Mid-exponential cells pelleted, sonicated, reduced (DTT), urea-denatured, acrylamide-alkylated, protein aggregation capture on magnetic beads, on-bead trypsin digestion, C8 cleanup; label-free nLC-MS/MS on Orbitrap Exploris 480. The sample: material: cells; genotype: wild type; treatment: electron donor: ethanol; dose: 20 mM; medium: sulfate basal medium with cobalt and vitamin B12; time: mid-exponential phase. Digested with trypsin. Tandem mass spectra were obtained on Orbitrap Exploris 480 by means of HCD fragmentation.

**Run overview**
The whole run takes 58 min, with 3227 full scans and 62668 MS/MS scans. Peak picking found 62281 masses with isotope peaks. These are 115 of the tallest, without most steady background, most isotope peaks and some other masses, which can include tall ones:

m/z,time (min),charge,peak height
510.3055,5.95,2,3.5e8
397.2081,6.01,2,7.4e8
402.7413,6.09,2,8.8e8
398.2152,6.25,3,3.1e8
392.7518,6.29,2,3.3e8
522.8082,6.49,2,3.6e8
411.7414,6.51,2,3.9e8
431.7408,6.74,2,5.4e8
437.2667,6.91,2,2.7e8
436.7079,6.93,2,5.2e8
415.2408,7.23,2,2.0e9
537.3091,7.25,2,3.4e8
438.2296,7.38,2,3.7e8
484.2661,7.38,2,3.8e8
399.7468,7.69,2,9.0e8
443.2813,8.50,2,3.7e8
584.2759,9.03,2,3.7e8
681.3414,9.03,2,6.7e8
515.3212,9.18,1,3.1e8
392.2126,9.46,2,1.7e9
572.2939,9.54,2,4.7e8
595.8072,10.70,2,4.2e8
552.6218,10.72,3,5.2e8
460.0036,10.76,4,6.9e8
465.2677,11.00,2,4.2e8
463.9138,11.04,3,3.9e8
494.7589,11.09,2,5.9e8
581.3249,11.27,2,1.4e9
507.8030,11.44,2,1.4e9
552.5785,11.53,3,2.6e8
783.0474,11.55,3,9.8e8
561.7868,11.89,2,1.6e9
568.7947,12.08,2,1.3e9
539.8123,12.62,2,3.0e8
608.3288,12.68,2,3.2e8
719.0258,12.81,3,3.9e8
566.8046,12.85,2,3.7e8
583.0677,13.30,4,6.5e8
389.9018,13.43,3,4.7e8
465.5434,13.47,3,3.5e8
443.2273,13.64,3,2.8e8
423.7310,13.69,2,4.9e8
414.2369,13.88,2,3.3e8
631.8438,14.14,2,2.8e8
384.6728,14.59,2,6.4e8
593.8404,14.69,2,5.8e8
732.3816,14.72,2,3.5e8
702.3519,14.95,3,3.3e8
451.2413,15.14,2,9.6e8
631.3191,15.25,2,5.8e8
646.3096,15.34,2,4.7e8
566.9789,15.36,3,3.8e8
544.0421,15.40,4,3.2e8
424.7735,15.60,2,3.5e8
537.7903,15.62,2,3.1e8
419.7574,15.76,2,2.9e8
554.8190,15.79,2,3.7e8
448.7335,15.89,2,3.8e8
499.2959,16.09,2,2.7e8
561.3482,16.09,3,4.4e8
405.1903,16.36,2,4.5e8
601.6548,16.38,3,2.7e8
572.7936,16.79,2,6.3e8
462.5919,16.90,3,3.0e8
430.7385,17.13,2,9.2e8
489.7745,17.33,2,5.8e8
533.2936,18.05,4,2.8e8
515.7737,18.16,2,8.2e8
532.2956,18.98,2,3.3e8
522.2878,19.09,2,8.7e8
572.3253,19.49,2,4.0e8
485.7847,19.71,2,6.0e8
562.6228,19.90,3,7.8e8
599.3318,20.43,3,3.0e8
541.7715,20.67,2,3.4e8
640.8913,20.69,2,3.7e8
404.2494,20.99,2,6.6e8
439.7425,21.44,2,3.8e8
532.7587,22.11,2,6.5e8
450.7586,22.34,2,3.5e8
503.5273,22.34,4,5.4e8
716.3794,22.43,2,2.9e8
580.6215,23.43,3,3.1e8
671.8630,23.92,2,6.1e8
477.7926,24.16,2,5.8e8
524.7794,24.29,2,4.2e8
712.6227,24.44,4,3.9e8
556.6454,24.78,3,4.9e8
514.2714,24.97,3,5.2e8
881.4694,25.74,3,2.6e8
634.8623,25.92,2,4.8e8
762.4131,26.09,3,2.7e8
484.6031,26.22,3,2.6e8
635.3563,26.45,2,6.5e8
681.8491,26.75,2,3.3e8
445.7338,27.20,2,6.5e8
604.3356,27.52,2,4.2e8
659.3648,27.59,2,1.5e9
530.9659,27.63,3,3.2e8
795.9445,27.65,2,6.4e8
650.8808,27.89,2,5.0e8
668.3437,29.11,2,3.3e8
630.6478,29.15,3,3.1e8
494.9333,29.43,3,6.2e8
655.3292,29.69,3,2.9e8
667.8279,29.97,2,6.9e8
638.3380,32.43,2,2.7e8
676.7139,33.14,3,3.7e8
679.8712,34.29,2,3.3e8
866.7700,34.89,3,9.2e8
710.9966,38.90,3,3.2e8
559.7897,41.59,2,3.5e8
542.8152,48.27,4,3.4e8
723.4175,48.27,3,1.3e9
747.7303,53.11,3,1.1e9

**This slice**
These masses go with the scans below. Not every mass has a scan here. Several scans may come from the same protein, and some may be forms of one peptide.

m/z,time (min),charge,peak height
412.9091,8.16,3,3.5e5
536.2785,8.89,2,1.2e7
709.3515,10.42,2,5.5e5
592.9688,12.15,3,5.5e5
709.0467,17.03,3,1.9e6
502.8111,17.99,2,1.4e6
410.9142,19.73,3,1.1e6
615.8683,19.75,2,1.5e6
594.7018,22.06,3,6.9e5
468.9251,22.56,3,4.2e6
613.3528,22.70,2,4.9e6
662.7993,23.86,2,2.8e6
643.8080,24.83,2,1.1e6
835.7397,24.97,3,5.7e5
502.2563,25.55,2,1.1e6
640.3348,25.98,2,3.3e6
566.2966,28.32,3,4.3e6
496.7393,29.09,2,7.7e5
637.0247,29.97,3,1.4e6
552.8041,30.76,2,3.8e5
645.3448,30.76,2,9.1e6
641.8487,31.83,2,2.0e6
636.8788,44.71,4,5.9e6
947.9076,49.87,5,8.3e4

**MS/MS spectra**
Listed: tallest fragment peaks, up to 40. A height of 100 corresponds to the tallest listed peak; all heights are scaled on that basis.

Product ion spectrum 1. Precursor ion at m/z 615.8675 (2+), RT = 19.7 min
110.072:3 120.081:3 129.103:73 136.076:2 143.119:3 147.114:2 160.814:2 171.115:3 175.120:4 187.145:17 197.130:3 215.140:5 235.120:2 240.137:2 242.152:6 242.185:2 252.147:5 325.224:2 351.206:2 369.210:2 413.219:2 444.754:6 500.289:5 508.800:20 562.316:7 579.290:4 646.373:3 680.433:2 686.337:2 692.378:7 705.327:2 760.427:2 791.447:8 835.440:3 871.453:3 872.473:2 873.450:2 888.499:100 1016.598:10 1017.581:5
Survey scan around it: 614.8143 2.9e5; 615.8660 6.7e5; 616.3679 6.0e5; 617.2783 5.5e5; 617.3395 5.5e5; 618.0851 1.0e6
Best match: TIKPVIFQER
Probability correct: 0.99
Ions assigned: 120.081 = imm. F | 175.120 = y1 | 187.145 = a2 | 197.130 = b2-H2O | 215.140 = b2 | 325.224 = b3-H2O | 444.754 = y7(2+) | 500.289 = y8-NH3(2+) | 508.800 = y8(2+) | 579.290 = y4 | 692.378 = y5 | 791.447 = y6 | 888.499 = y7 | 1016.598 = y8

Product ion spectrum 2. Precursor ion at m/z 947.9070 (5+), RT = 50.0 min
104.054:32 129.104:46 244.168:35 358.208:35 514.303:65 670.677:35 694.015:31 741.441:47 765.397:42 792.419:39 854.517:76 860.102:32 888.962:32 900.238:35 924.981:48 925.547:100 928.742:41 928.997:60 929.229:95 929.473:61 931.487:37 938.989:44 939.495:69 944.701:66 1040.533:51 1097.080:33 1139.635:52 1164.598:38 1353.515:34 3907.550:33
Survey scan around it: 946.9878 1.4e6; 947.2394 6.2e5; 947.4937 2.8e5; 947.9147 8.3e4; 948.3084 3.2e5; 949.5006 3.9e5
Best match: unassigned

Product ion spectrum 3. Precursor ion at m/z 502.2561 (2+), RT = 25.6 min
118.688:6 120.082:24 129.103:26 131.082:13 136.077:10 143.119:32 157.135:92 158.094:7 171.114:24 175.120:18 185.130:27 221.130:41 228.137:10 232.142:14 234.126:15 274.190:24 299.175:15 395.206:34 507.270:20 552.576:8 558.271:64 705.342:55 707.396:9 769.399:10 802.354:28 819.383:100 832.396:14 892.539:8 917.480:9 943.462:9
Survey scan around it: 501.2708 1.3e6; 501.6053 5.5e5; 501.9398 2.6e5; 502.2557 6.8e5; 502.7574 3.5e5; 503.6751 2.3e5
Best match: ALNFYYGR
Probability correct: 0.99
Ions assigned: 120.082 = imm. F | 136.077 = imm. Y | 157.135 = a2 | 158.094 = y1-NH3 | 175.120 = y1 | 185.130 = b2 | 228.137 = internal-LN | 232.142 = y2 | 299.175 = b3 | 395.206 = y3 | 558.271 = y4 | 705.342 = y5 | 802.354 = y6-NH3 | 819.383 = y6

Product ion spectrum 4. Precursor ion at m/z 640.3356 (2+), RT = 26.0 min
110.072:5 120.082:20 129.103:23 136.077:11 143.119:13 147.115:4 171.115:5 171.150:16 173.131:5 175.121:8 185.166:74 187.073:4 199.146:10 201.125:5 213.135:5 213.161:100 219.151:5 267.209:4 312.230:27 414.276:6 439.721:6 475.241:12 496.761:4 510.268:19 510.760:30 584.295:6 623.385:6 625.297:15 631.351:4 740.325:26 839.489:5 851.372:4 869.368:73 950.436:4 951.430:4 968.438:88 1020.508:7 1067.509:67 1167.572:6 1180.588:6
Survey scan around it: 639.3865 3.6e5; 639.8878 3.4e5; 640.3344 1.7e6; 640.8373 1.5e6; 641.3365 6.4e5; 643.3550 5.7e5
Best match: VLVVEDDFTSR
Probability correct: 0.99
Ions assigned: 120.082 = imm. F | 171.150 = internal-VV-CO | 175.121 = y1 | 185.166 = a2 | 199.146 = internal-VV | 213.161 = b2 | 312.230 = b3 | 510.268 = y4 | 625.297 = y5 | 740.325 = y6 | 869.368 = y7 | 968.438 = y8 | 1067.509 = y9 | 1180.588 = y10

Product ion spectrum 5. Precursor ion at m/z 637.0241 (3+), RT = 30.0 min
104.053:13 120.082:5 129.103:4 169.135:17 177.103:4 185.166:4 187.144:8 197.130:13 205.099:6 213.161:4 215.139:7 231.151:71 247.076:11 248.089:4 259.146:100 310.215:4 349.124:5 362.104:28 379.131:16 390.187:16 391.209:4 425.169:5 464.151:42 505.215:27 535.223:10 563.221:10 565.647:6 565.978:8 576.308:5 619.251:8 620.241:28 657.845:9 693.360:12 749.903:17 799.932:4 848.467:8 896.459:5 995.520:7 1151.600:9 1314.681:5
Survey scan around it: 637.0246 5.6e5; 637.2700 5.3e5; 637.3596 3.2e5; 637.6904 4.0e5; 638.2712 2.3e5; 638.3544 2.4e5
Best match: LTPVIAYGVVDDKLYSR
Probability correct: 0.99
Ions assigned: 187.144 = a2 | 197.130 = b2-H2O | 215.139 = b2 | 391.209 = y6(2+) | 565.647 = y15(3+) | 565.978 = y15(3+) iso1 | 576.308 = y10(2+) | 657.845 = y11(2+) | 693.360 = y12(2+) | 749.903 = y13(2+) | 896.459 = y7 | 995.520 = y8 | 1151.600 = y10 | 1314.681 = y11

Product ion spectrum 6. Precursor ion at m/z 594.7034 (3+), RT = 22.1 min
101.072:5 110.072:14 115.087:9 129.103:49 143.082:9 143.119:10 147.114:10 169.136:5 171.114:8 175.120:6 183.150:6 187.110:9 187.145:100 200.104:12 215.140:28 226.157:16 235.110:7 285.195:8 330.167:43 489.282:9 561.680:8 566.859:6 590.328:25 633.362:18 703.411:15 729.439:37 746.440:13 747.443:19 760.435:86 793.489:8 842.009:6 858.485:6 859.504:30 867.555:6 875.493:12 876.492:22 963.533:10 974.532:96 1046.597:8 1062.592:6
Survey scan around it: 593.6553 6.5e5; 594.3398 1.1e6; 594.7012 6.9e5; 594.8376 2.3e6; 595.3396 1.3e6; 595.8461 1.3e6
Best match: VPKPIDKHMLLHLIK
Probability correct: 0.99
Ions assigned: 110.072 = imm. H | 129.103 = y1-H2O | 147.114 = y1 | 169.136 = a2 | 187.145 = y3(2+) | 561.680 = y14(3+) | 566.859 = y9(2+) | 633.362 = b6-NH3 | 729.439 = y12(2+) | 793.489 = y13(2+) | 842.009 = y14(2+) | 867.555 = y7 | 1046.597 = b9

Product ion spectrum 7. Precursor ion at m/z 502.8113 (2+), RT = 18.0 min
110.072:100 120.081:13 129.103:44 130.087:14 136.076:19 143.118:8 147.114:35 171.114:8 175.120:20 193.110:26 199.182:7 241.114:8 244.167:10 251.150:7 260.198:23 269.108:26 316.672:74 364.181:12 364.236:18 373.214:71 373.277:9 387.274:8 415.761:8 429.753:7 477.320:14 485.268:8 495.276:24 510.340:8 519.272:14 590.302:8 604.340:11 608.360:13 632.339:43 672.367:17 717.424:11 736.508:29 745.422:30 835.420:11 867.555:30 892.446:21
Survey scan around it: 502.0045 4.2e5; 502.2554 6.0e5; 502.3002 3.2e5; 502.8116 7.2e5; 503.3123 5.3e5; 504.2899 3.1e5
Best match: HMLLHLIK
Probability correct: 0.99
Ions assigned: 110.072 = imm. H | 129.103 = y1-H2O | 130.087 = y1-NH3 | 147.114 = y1 | 241.114 = a2 | 251.150 = internal-LH | 260.198 = y2 | 269.108 = b2 | 316.672 = b5(2+) | 364.181 = b3-H2O | 364.236 = internal-LLH | 373.214 = b6(2+) | 373.277 = y3 | 429.753 = b7(2+) | 477.320 = internal-LLHL | 495.276 = b4 | 510.340 = y4 | 604.340 = a5 | 632.339 = b5 | 717.424 = a6 | 736.508 = y6 | 745.422 = b6 | 867.555 = y7

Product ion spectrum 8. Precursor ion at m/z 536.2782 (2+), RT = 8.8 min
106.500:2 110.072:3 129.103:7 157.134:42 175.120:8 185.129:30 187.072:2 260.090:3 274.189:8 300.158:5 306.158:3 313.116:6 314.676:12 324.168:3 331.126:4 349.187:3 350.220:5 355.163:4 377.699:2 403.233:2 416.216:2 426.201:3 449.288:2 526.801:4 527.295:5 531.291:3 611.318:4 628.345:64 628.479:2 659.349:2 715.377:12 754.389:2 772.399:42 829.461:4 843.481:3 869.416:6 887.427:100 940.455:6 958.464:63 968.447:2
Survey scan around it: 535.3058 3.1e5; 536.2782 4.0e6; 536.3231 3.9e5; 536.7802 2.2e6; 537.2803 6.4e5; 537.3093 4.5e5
Best match: IADGSPQEVR
Probability correct: 0.99
Ions assigned: 157.134 = a2 | 175.120 = y1 | 185.129 = b2 | 187.072 = internal-AD | 260.090 = internal-DGS | 274.189 = y2 | 300.158 = b3 | 314.676 = y5(2+) | 331.126 = internal-ADGS | 349.187 = y6-H2O(2+) | 355.163 = internal-PQE | 377.699 = y7-H2O(2+) | 403.233 = y3 | 426.201 = b5-H2O | 531.291 = y4 | 611.318 = y5-NH3 | 628.345 = y5 | 715.377 = y6 | 754.389 = y7-H2O | 772.399 = y7 | 869.416 = y8-H2O | 887.427 = y8 | 940.455 = y9-H2O | 958.464 = y9

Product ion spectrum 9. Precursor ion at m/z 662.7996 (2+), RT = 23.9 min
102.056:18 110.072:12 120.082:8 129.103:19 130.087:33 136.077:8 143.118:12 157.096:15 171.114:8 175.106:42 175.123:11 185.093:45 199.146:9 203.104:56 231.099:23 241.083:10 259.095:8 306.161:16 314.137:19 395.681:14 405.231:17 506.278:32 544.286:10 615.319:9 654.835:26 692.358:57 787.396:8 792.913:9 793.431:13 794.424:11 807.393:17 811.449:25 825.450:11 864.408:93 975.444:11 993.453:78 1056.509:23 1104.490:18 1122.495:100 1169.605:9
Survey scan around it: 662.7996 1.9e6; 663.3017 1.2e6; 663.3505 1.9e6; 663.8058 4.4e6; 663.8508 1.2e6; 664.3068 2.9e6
Best match: TTEEGDWTVMR
Probability correct: 0.99
Ions assigned: 102.056 = imm. E | 185.093 = b2-H2O | 203.104 = b2 | 231.099 = internal-TE | 241.083 = internal-EE-H2O | 259.095 = internal-EE | 306.161 = y2 | 314.137 = b3-H2O | 395.681 = y6-NH3(2+) | 405.231 = y3 | 506.278 = y4 | 692.358 = y5 | 807.393 = y6 | 864.408 = y7 | 975.444 = y8-H2O | 993.453 = y8 | 1104.490 = y9-H2O | 1122.495 = y9

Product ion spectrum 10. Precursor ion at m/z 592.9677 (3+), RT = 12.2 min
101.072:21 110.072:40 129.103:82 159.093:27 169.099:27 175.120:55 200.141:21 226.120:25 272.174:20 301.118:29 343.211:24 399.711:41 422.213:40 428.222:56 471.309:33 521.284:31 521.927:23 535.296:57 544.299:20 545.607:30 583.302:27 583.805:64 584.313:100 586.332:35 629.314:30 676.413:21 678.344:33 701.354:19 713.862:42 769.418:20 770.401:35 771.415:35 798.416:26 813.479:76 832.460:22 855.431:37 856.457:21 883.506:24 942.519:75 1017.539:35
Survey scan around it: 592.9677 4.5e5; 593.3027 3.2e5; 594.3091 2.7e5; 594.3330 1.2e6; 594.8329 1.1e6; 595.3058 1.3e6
Best match: AAAHAVWSGAGPDDKAPR
Probability correct: 0.99
Ions assigned: 110.072 = imm. H | 159.093 = imm. W | 175.120 = y1 | 226.120 = internal-AGP | 272.174 = y2 | 343.211 = y3 | 399.711 = y7(2+) | 422.213 = b5 | 428.222 = y8(2+) | 471.309 = y4 | 521.284 = b6 | 521.927 = y15(3+) | 545.607 = y16(3+) | 586.332 = y5 | 678.344 = y13(2+) | 701.354 = y6 | 713.862 = y14(2+) | 798.416 = y7 | 855.431 = y8

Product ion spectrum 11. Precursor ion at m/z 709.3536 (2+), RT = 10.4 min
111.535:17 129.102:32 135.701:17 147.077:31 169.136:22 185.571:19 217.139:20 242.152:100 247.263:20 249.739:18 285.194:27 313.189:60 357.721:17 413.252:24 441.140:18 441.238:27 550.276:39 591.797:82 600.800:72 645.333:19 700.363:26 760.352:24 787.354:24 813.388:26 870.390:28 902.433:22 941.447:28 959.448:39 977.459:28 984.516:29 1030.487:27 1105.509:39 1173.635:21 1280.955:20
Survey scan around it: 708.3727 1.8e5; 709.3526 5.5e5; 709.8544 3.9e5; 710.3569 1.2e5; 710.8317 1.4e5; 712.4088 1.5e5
Best match: AGLAGAGGKETADTAAG
Probability correct: 0.99
Ions assigned: 147.077 = y2 | 242.152 = b3 | 285.194 = a4 | 313.189 = b4 | 550.276 = b13(2+) | 591.797 = b14-H2O(2+) | 600.800 = b14(2+) | 902.433 = y10-H2O | 959.448 = y11-H2O | 977.459 = y11 | 984.516 = b12 | 1030.487 = y12-H2O | 1105.509 = y13

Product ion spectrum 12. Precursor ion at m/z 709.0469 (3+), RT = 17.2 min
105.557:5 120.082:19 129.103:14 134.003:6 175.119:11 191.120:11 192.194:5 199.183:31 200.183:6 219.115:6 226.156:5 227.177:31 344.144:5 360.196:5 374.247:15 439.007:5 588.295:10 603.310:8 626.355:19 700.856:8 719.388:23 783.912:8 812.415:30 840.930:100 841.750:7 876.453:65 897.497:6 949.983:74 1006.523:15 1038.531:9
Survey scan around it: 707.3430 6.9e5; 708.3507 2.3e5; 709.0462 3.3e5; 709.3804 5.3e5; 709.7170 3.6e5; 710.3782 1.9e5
Best match: ILFAGGEGEPQNVAGRKPER
Probability correct: 0.90
Ions assigned: 120.082 = imm. F | 175.119 = y1 | 191.120 = internal-FA-CO | 199.183 = a2 | 200.183 = a2 iso1 | 219.115 = internal-FA | 226.156 = internal-KP | 227.177 = b2 | 374.247 = b3 | 626.355 = y11(2+) | 719.388 = y13(2+) | 783.912 = y14(2+) | 812.415 = y15(2+) | 840.930 = y16(2+) | 876.453 = y17(2+) | 949.983 = y18(2+) | 1006.523 = y19(2+)

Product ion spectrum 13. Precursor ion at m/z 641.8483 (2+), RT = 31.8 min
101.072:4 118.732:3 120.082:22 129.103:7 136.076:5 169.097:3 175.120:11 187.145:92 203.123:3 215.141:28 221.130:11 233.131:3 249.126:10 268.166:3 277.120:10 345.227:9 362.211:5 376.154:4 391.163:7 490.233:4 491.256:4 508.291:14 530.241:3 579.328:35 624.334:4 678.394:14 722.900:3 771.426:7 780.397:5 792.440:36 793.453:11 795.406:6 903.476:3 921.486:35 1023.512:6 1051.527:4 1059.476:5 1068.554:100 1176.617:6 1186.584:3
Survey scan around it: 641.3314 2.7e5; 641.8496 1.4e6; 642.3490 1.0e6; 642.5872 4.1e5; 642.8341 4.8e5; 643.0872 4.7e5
Best match: TIFENVAYGLR
Probability correct: 0.99
Ions assigned: 120.082 = imm. F | 136.076 = imm. Y | 175.120 = y1 | 187.145 = a2 | 215.141 = b2 | 249.126 = internal-FE-CO | 277.120 = internal-FE | 345.227 = y3 | 362.211 = b3 | 391.163 = internal-FEN | 490.233 = internal-FENV | 491.256 = b4 | 508.291 = y4 | 579.328 = y5 | 678.394 = y6 | 792.440 = y7 | 903.476 = y8-H2O | 921.486 = y8 | 1051.527 = y9-NH3 | 1068.554 = y9

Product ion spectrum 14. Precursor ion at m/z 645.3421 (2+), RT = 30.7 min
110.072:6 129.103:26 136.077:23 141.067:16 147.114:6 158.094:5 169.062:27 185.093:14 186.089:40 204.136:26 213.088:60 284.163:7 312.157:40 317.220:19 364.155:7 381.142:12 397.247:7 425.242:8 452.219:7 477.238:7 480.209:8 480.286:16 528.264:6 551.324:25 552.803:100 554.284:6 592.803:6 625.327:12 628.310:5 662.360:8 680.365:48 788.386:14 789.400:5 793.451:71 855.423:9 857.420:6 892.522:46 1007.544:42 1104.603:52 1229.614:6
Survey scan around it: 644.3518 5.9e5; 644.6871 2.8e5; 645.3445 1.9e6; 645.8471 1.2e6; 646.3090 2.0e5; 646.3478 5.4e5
Best match: ANPDVIEAYLGK
Probability correct: 0.99
Ions assigned: 129.103 = y1-H2O | 136.077 = imm. Y | 147.114 = y1 | 158.094 = a2 | 169.062 = b2-NH3 | 185.093 = internal-PD-CO | 186.089 = b2 | 204.136 = y2 | 213.088 = internal-PD | 312.157 = internal-PDV | 317.220 = y3 | 364.155 = internal-EAY | 381.142 = b4-NH3 | 425.242 = internal-PDVI | 477.238 = internal-IEAY | 480.209 = b5-NH3 | 480.286 = y4 | 551.324 = y5 | 552.803 = y10(2+) | 554.284 = internal-PDVIE | 625.327 = internal-PDVIEA | 662.360 = y6-H2O | 680.365 = y6 | 793.451 = y7 | 892.522 = y8 | 1007.544 = y9 | 1104.603 = y10

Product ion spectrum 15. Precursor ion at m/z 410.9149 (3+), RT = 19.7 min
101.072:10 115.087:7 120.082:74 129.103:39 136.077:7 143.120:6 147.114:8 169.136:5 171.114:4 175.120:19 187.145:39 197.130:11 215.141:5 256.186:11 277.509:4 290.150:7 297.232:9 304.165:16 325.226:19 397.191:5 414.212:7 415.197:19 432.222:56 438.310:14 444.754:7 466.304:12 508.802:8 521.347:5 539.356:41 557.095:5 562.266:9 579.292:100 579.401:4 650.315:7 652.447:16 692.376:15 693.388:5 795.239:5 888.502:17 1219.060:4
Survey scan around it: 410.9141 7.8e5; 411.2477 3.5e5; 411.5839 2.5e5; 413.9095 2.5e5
Same neutral mass as scan 1, at another charge and at about the same time. The peaks in common include scan 1's b2, y1, y4, y5, y7, y7(2+) and y8(2+).
Best match: TIKPVIFQER
Probability correct: 0.99
Ions assigned: 101.072 = imm. Q | 120.082 = imm. F | 175.120 = y1 | 187.145 = a2 | 197.130 = b2-H2O | 215.141 = b2 | 290.150 = y4(2+) | 304.165 = y2 | 325.226 = b3-H2O | 414.212 = y3-H2O | 415.197 = y3-NH3 | 432.222 = y3 | 438.310 = internal-IKPV | 444.754 = y7(2+) | 508.802 = y8(2+) | 521.347 = b5-H2O | 539.356 = b5 | 562.266 = y4-NH3 | 579.292 = y4 | 652.447 = b6 | 692.376 = y5 | 888.502 = y7

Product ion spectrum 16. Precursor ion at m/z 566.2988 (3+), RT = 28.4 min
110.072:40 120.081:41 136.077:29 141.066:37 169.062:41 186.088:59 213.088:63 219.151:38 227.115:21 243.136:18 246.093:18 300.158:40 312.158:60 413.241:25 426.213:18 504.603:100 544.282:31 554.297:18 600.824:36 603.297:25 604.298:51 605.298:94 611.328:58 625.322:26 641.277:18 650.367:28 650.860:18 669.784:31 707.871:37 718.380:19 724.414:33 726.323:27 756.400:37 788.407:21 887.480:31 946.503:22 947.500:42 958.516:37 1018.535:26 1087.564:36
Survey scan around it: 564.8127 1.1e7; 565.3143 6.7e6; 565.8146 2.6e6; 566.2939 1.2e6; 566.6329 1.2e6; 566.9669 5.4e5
Against scan 14, this peptide measures about 407.20 Da heavier. Recurring here: that scan's b2. Shifted by that mass: scan 14's y2 to 611.328 (y7 here), y3 to 724.414 (y8 here), y4 to 887.480 (y9 here), y5 to 958.516 (y10 here), y6 to 1087.564 (y11 here).
Best match: ANPDVIEAYLGKGAAHA
Probability correct: 0.99
Ions assigned: 110.072 = imm. H | 136.077 = imm. Y | 169.062 = b2-NH3 | 186.088 = b2 | 213.088 = internal-PD | 227.115 = y2 | 243.136 = internal-IE | 312.158 = internal-PDV | 413.241 = internal-VIEA | 426.213 = y5 | 504.603 = y15(3+) | 544.282 = y11(2+) | 600.824 = y12(2+) | 611.328 = y7 | 625.322 = internal-PDVIEA | 650.367 = y13(2+) | 707.871 = y14(2+) | 724.414 = y8 | 756.400 = y15(2+) | 887.480 = y9 | 958.516 = y10 | 1087.564 = y11

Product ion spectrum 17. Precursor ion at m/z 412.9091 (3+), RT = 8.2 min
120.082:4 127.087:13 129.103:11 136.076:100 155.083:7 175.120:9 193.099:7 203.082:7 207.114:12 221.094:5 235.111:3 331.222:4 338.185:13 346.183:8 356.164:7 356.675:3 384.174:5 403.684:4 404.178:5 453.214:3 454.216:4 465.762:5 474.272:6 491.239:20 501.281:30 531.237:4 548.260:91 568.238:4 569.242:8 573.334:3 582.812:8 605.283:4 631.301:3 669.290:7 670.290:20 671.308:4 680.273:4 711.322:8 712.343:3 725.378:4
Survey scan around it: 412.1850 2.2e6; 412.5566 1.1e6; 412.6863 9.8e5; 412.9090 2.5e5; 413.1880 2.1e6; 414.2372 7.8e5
Best match: VKAHEVVLADR
Probability correct: 0.55
Other possibilities: none of these [0.45]
Ions assigned: 175.120 = y1 | 474.272 = y4 | 573.334 = y5

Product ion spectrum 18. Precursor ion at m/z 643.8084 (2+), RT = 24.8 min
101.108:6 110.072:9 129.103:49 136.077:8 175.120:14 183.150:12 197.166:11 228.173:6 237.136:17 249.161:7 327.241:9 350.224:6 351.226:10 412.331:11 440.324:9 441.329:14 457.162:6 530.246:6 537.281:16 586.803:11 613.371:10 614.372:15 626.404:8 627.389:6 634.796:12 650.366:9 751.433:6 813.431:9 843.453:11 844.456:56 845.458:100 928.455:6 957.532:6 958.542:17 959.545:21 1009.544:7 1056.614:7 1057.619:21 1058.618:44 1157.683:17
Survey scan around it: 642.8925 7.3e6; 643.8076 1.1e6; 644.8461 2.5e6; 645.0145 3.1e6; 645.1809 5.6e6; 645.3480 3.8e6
Best match: QTEDYITGRFG
Probability correct: 0.90
Ions assigned: 136.077 = imm. Y | 457.162 = b4-NH3 | 537.281 = y5 | 634.796 = precursor-H2O(2+) | 650.366 = y6 | 813.431 = y7 | 928.455 = y8

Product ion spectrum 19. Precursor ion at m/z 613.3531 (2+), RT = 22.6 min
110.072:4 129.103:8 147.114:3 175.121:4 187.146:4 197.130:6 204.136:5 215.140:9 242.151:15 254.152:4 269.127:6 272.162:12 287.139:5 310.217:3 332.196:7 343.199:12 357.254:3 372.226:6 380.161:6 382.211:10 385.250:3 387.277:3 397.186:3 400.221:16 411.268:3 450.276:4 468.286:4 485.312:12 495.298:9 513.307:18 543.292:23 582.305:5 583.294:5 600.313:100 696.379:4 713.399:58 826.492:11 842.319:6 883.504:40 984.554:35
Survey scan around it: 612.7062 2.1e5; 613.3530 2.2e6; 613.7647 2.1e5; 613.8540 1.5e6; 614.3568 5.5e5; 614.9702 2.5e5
Best match: GAITGLIGPNGAGK
Probability correct: 0.99
Ions assigned: 129.103 = y1-H2O | 147.114 = y1 | 187.146 = internal-IT-CO | 197.130 = internal-IT-H2O | 204.136 = y2 | 215.140 = internal-IT | 242.151 = b3 | 254.152 = internal-ITG-H2O | 269.127 = internal-GPN | 272.162 = internal-ITG | 332.196 = y4 | 343.199 = b4 | 372.226 = a5 | 382.211 = b5-H2O | 385.250 = internal-ITGL | 397.186 = internal-PNGAG | 400.221 = b5 | 485.312 = a6 | 495.298 = b6-H2O | 513.307 = b6 | 543.292 = y6 | 600.313 = y7 | 713.399 = y8 | 883.504 = y10 | 984.554 = y11

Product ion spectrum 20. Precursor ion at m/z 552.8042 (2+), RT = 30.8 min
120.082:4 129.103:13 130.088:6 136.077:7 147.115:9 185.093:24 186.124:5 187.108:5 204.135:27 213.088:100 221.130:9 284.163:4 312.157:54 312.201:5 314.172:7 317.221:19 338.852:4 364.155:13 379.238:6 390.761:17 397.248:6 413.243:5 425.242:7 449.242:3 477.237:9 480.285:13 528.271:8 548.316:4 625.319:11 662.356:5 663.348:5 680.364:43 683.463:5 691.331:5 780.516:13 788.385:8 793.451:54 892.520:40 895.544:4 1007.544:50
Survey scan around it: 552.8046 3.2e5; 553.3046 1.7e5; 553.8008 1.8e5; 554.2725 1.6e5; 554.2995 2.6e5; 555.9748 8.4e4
Against scan 14, the neutral mass is about 185.08 Da lighter. The two peak together, so the shorter may have broken off the longer in the ion source. The peaks in common include scan 14's y1, y2, y3, y4, y6, y7, y8 and y9.
Best match: PDVIEAYLGK
Probability correct: 0.99
Ions assigned: 129.103 = y1-H2O | 130.088 = y1-NH3 | 136.077 = imm. Y | 147.115 = y1 | 185.093 = a2 | 186.124 = y2-H2O | 187.108 = y2-NH3 | 204.135 = y2 | 213.088 = b2 | 284.163 = a3 | 312.157 = b3 | 314.172 = internal-IEA | 317.221 = y3 | 364.155 = internal-EAY | 397.248 = a4 | 413.243 = internal-VIEA | 425.242 = b4 | 477.237 = internal-IEAY | 480.285 = y4 | 625.319 = b6 | 662.356 = y6-H2O | 680.364 = y6 | 788.385 = b7 | 793.451 = y7 | 892.520 = y8 | 1007.544 = y9

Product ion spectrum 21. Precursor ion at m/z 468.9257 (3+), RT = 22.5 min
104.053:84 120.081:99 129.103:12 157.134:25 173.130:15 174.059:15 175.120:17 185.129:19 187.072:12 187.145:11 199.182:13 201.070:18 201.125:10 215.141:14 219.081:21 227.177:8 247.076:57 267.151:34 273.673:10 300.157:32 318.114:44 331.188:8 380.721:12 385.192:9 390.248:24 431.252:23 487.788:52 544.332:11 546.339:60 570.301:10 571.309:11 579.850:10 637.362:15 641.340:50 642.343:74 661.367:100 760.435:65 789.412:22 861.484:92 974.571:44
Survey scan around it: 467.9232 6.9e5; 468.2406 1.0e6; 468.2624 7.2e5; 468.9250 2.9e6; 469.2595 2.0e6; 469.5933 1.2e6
Best match: MDAILTVDGVSKR
Probability correct: 0.99
Ions assigned: 104.053 = imm. M | 157.134 = internal-AI-CO | 173.130 = internal-TV-CO | 175.120 = y1 | 185.129 = internal-AI | 187.072 = internal-DA | 187.145 = internal-LT-CO | 199.182 = internal-IL-CO | 201.125 = internal-TV | 215.141 = internal-LT | 219.081 = a2 | 227.177 = internal-IL | 247.076 = b2 | 273.673 = y5(2+) | 300.157 = internal-DAI | 318.114 = b3 | 331.188 = y6(2+) | 380.721 = y7(2+) | 390.248 = y3 | 487.788 = y9(2+) | 544.332 = y10(2+) | 546.339 = y5 | 579.850 = y11(2+) | 637.362 = y12(2+) | 661.367 = y6 | 760.435 = y7 | 861.484 = y8 | 974.571 = y9

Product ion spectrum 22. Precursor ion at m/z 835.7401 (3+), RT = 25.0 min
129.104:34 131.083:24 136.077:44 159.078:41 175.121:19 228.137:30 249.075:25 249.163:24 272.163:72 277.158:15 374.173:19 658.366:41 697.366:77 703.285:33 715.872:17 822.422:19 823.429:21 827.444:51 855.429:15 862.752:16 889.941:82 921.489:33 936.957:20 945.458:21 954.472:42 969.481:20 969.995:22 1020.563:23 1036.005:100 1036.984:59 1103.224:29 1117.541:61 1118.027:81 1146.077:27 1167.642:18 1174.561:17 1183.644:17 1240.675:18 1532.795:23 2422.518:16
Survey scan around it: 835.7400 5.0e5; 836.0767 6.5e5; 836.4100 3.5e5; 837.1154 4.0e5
Best match: SALYYEPLRPGQNKANPEDLDD
Probability correct: 0.90
Ions assigned: 131.083 = a2 | 136.077 = imm. Y | 159.078 = b2 | 249.075 = y2 | 272.163 = b3 | 703.285 = y6 | 889.941 = y16(2+) | 945.458 = y17-H2O(2+) | 954.472 = y17(2+) | 1036.005 = y18(2+) | 1117.541 = y19(2+)

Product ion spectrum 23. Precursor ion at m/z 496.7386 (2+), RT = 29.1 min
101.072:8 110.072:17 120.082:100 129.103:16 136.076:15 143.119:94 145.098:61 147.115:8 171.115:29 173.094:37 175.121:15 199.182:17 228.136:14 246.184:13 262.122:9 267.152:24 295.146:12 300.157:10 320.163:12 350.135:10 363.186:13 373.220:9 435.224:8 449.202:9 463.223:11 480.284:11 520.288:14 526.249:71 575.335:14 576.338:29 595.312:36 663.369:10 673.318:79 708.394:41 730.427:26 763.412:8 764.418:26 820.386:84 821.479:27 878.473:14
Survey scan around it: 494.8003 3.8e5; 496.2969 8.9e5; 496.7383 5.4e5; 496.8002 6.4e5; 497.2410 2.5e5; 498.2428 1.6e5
Best match: TAFFYMGR
Probability correct: 0.99
Ions assigned: 120.082 = imm. F | 136.076 = imm. Y | 145.098 = a2 | 173.094 = b2 | 175.121 = y1 | 267.152 = internal-FF-CO | 295.146 = internal-FF | 320.163 = b3 | 363.186 = y3 | 526.249 = y4 | 673.318 = y5 | 820.386 = y6
Another precursor seems to contribute: GILLDAYVK/2 at m/z 496.30, with 147.115 = y1 | 171.115 = b2 | 246.184 = y2 | 480.284 = y4 | 595.312 = y5 | 708.394 = y6 | 821.479 = y7

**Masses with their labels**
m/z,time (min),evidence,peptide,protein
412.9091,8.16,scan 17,VKAHEVVLADR (uncertain),"Head protein (A0A4P6HM25), if the peptide is right"
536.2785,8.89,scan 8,IADGSPQEVR,ABC transporter ATP-binding protein (A0A4P6HNQ6)
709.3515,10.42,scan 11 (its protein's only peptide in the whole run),AGLAGAGGKETADTAAG,Glycosyl transferase (A0A4P6HK39) (rests on one peptide)
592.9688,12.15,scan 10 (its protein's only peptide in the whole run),AAAHAVWSGAGPDDKAPR,Alpha-L-arabinofuranosidase (A0A4V0YQH1) (rests on one peptide)
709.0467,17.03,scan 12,ILFAGGEGEPQNVAGRKPER,ABC transporter ATP-binding protein (A0A4P6HNQ6)
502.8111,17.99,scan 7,HMLLHLIK,Response regulator (A0A4P6HTJ7)
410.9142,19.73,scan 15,TIKPVIFQER,Head protein (A0A4P6HM25)
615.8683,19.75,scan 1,TIKPVIFQER,Head protein (A0A4P6HM25)
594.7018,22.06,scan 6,VPKPIDKHMLLHLIK,Response regulator (A0A4P6HTJ7)
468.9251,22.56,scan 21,MDAILTVDGVSKR,ABC transporter ATP-binding protein (A0A4P6HNQ6)
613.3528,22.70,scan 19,GAITGLIGPNGAGK,ABC transporter ATP-binding protein (A0A4P6HNQ6)
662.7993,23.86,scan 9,TTEEGDWTVMR,Uncharacterized protein (A0A4P6HIH7)
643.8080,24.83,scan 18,QTEDYITGRFG,Phosphate ABC transporter ATP-binding protein (A0A4V0YRB6)
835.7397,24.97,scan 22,SALYYEPLRPGQNKANPEDLDD,Uncharacterized protein (A0A4P6HIH7)
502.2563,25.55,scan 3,ALNFYYGR,Phosphate ABC transporter ATP-binding protein (A0A4V0YRB6)
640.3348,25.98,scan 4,VLVVEDDFTSR,Response regulator (A0A4P6HTJ7)
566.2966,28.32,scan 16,ANPDVIEAYLGKGAAHA,ABC transporter ATP-binding protein (A0A4P6HNQ6)
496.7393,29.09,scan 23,TAFFYMGR,Phosphate ABC transporter ATP-binding protein (A0A4V0YRB6)
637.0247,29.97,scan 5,LTPVIAYGVVDDKLYSR,Uncharacterized protein (A0A4P6HIH7)
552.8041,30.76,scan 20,PDVIEAYLGK,ABC transporter ATP-binding protein (A0A4P6HNQ6)
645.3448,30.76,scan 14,ANPDVIEAYLGK,ABC transporter ATP-binding protein (A0A4P6HNQ6)
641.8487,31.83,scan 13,TIFENVAYGLR,Phosphate ABC transporter ATP-binding protein (A0A4V0YRB6)
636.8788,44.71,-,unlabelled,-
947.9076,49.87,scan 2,unlabelled,-

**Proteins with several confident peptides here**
- Scans 3, 13, 18 and 23: 4 peptides of Phosphate ABC transporter ATP-binding protein (C3Y92_19100, A0A4V0YRB6, Solidesulfovibrio carbinolicus). These scans cover residues 11-18, 102-112, 218-225 and 243-253 of its 253 residues.
- Scans 4, 6 and 7: 3 peptides of Response regulator (C3Y92_13515, A0A4P6HTJ7, Solidesulfovibrio carbinolicus). These scans cover residues 3-13 and 112-126 of its 132 residues.
- Scans 5, 9 and 22: 3 peptides of Uncharacterized protein (C3Y92_04900, A0A4P6HIH7, Solidesulfovibrio carbinolicus). These scans cover residues 71-87, 112-122 and 145-166 of its 166 residues.
- Scans 8, 12, 14, 16, 19, 20 and 21: 7 peptides of ABC transporter ATP-binding protein (C3Y92_10785, A0A4P6HNQ6, Solidesulfovibrio carbinolicus). These scans cover residues 1-13, 30-43, 61-80 and 236-262 of its 262 residues.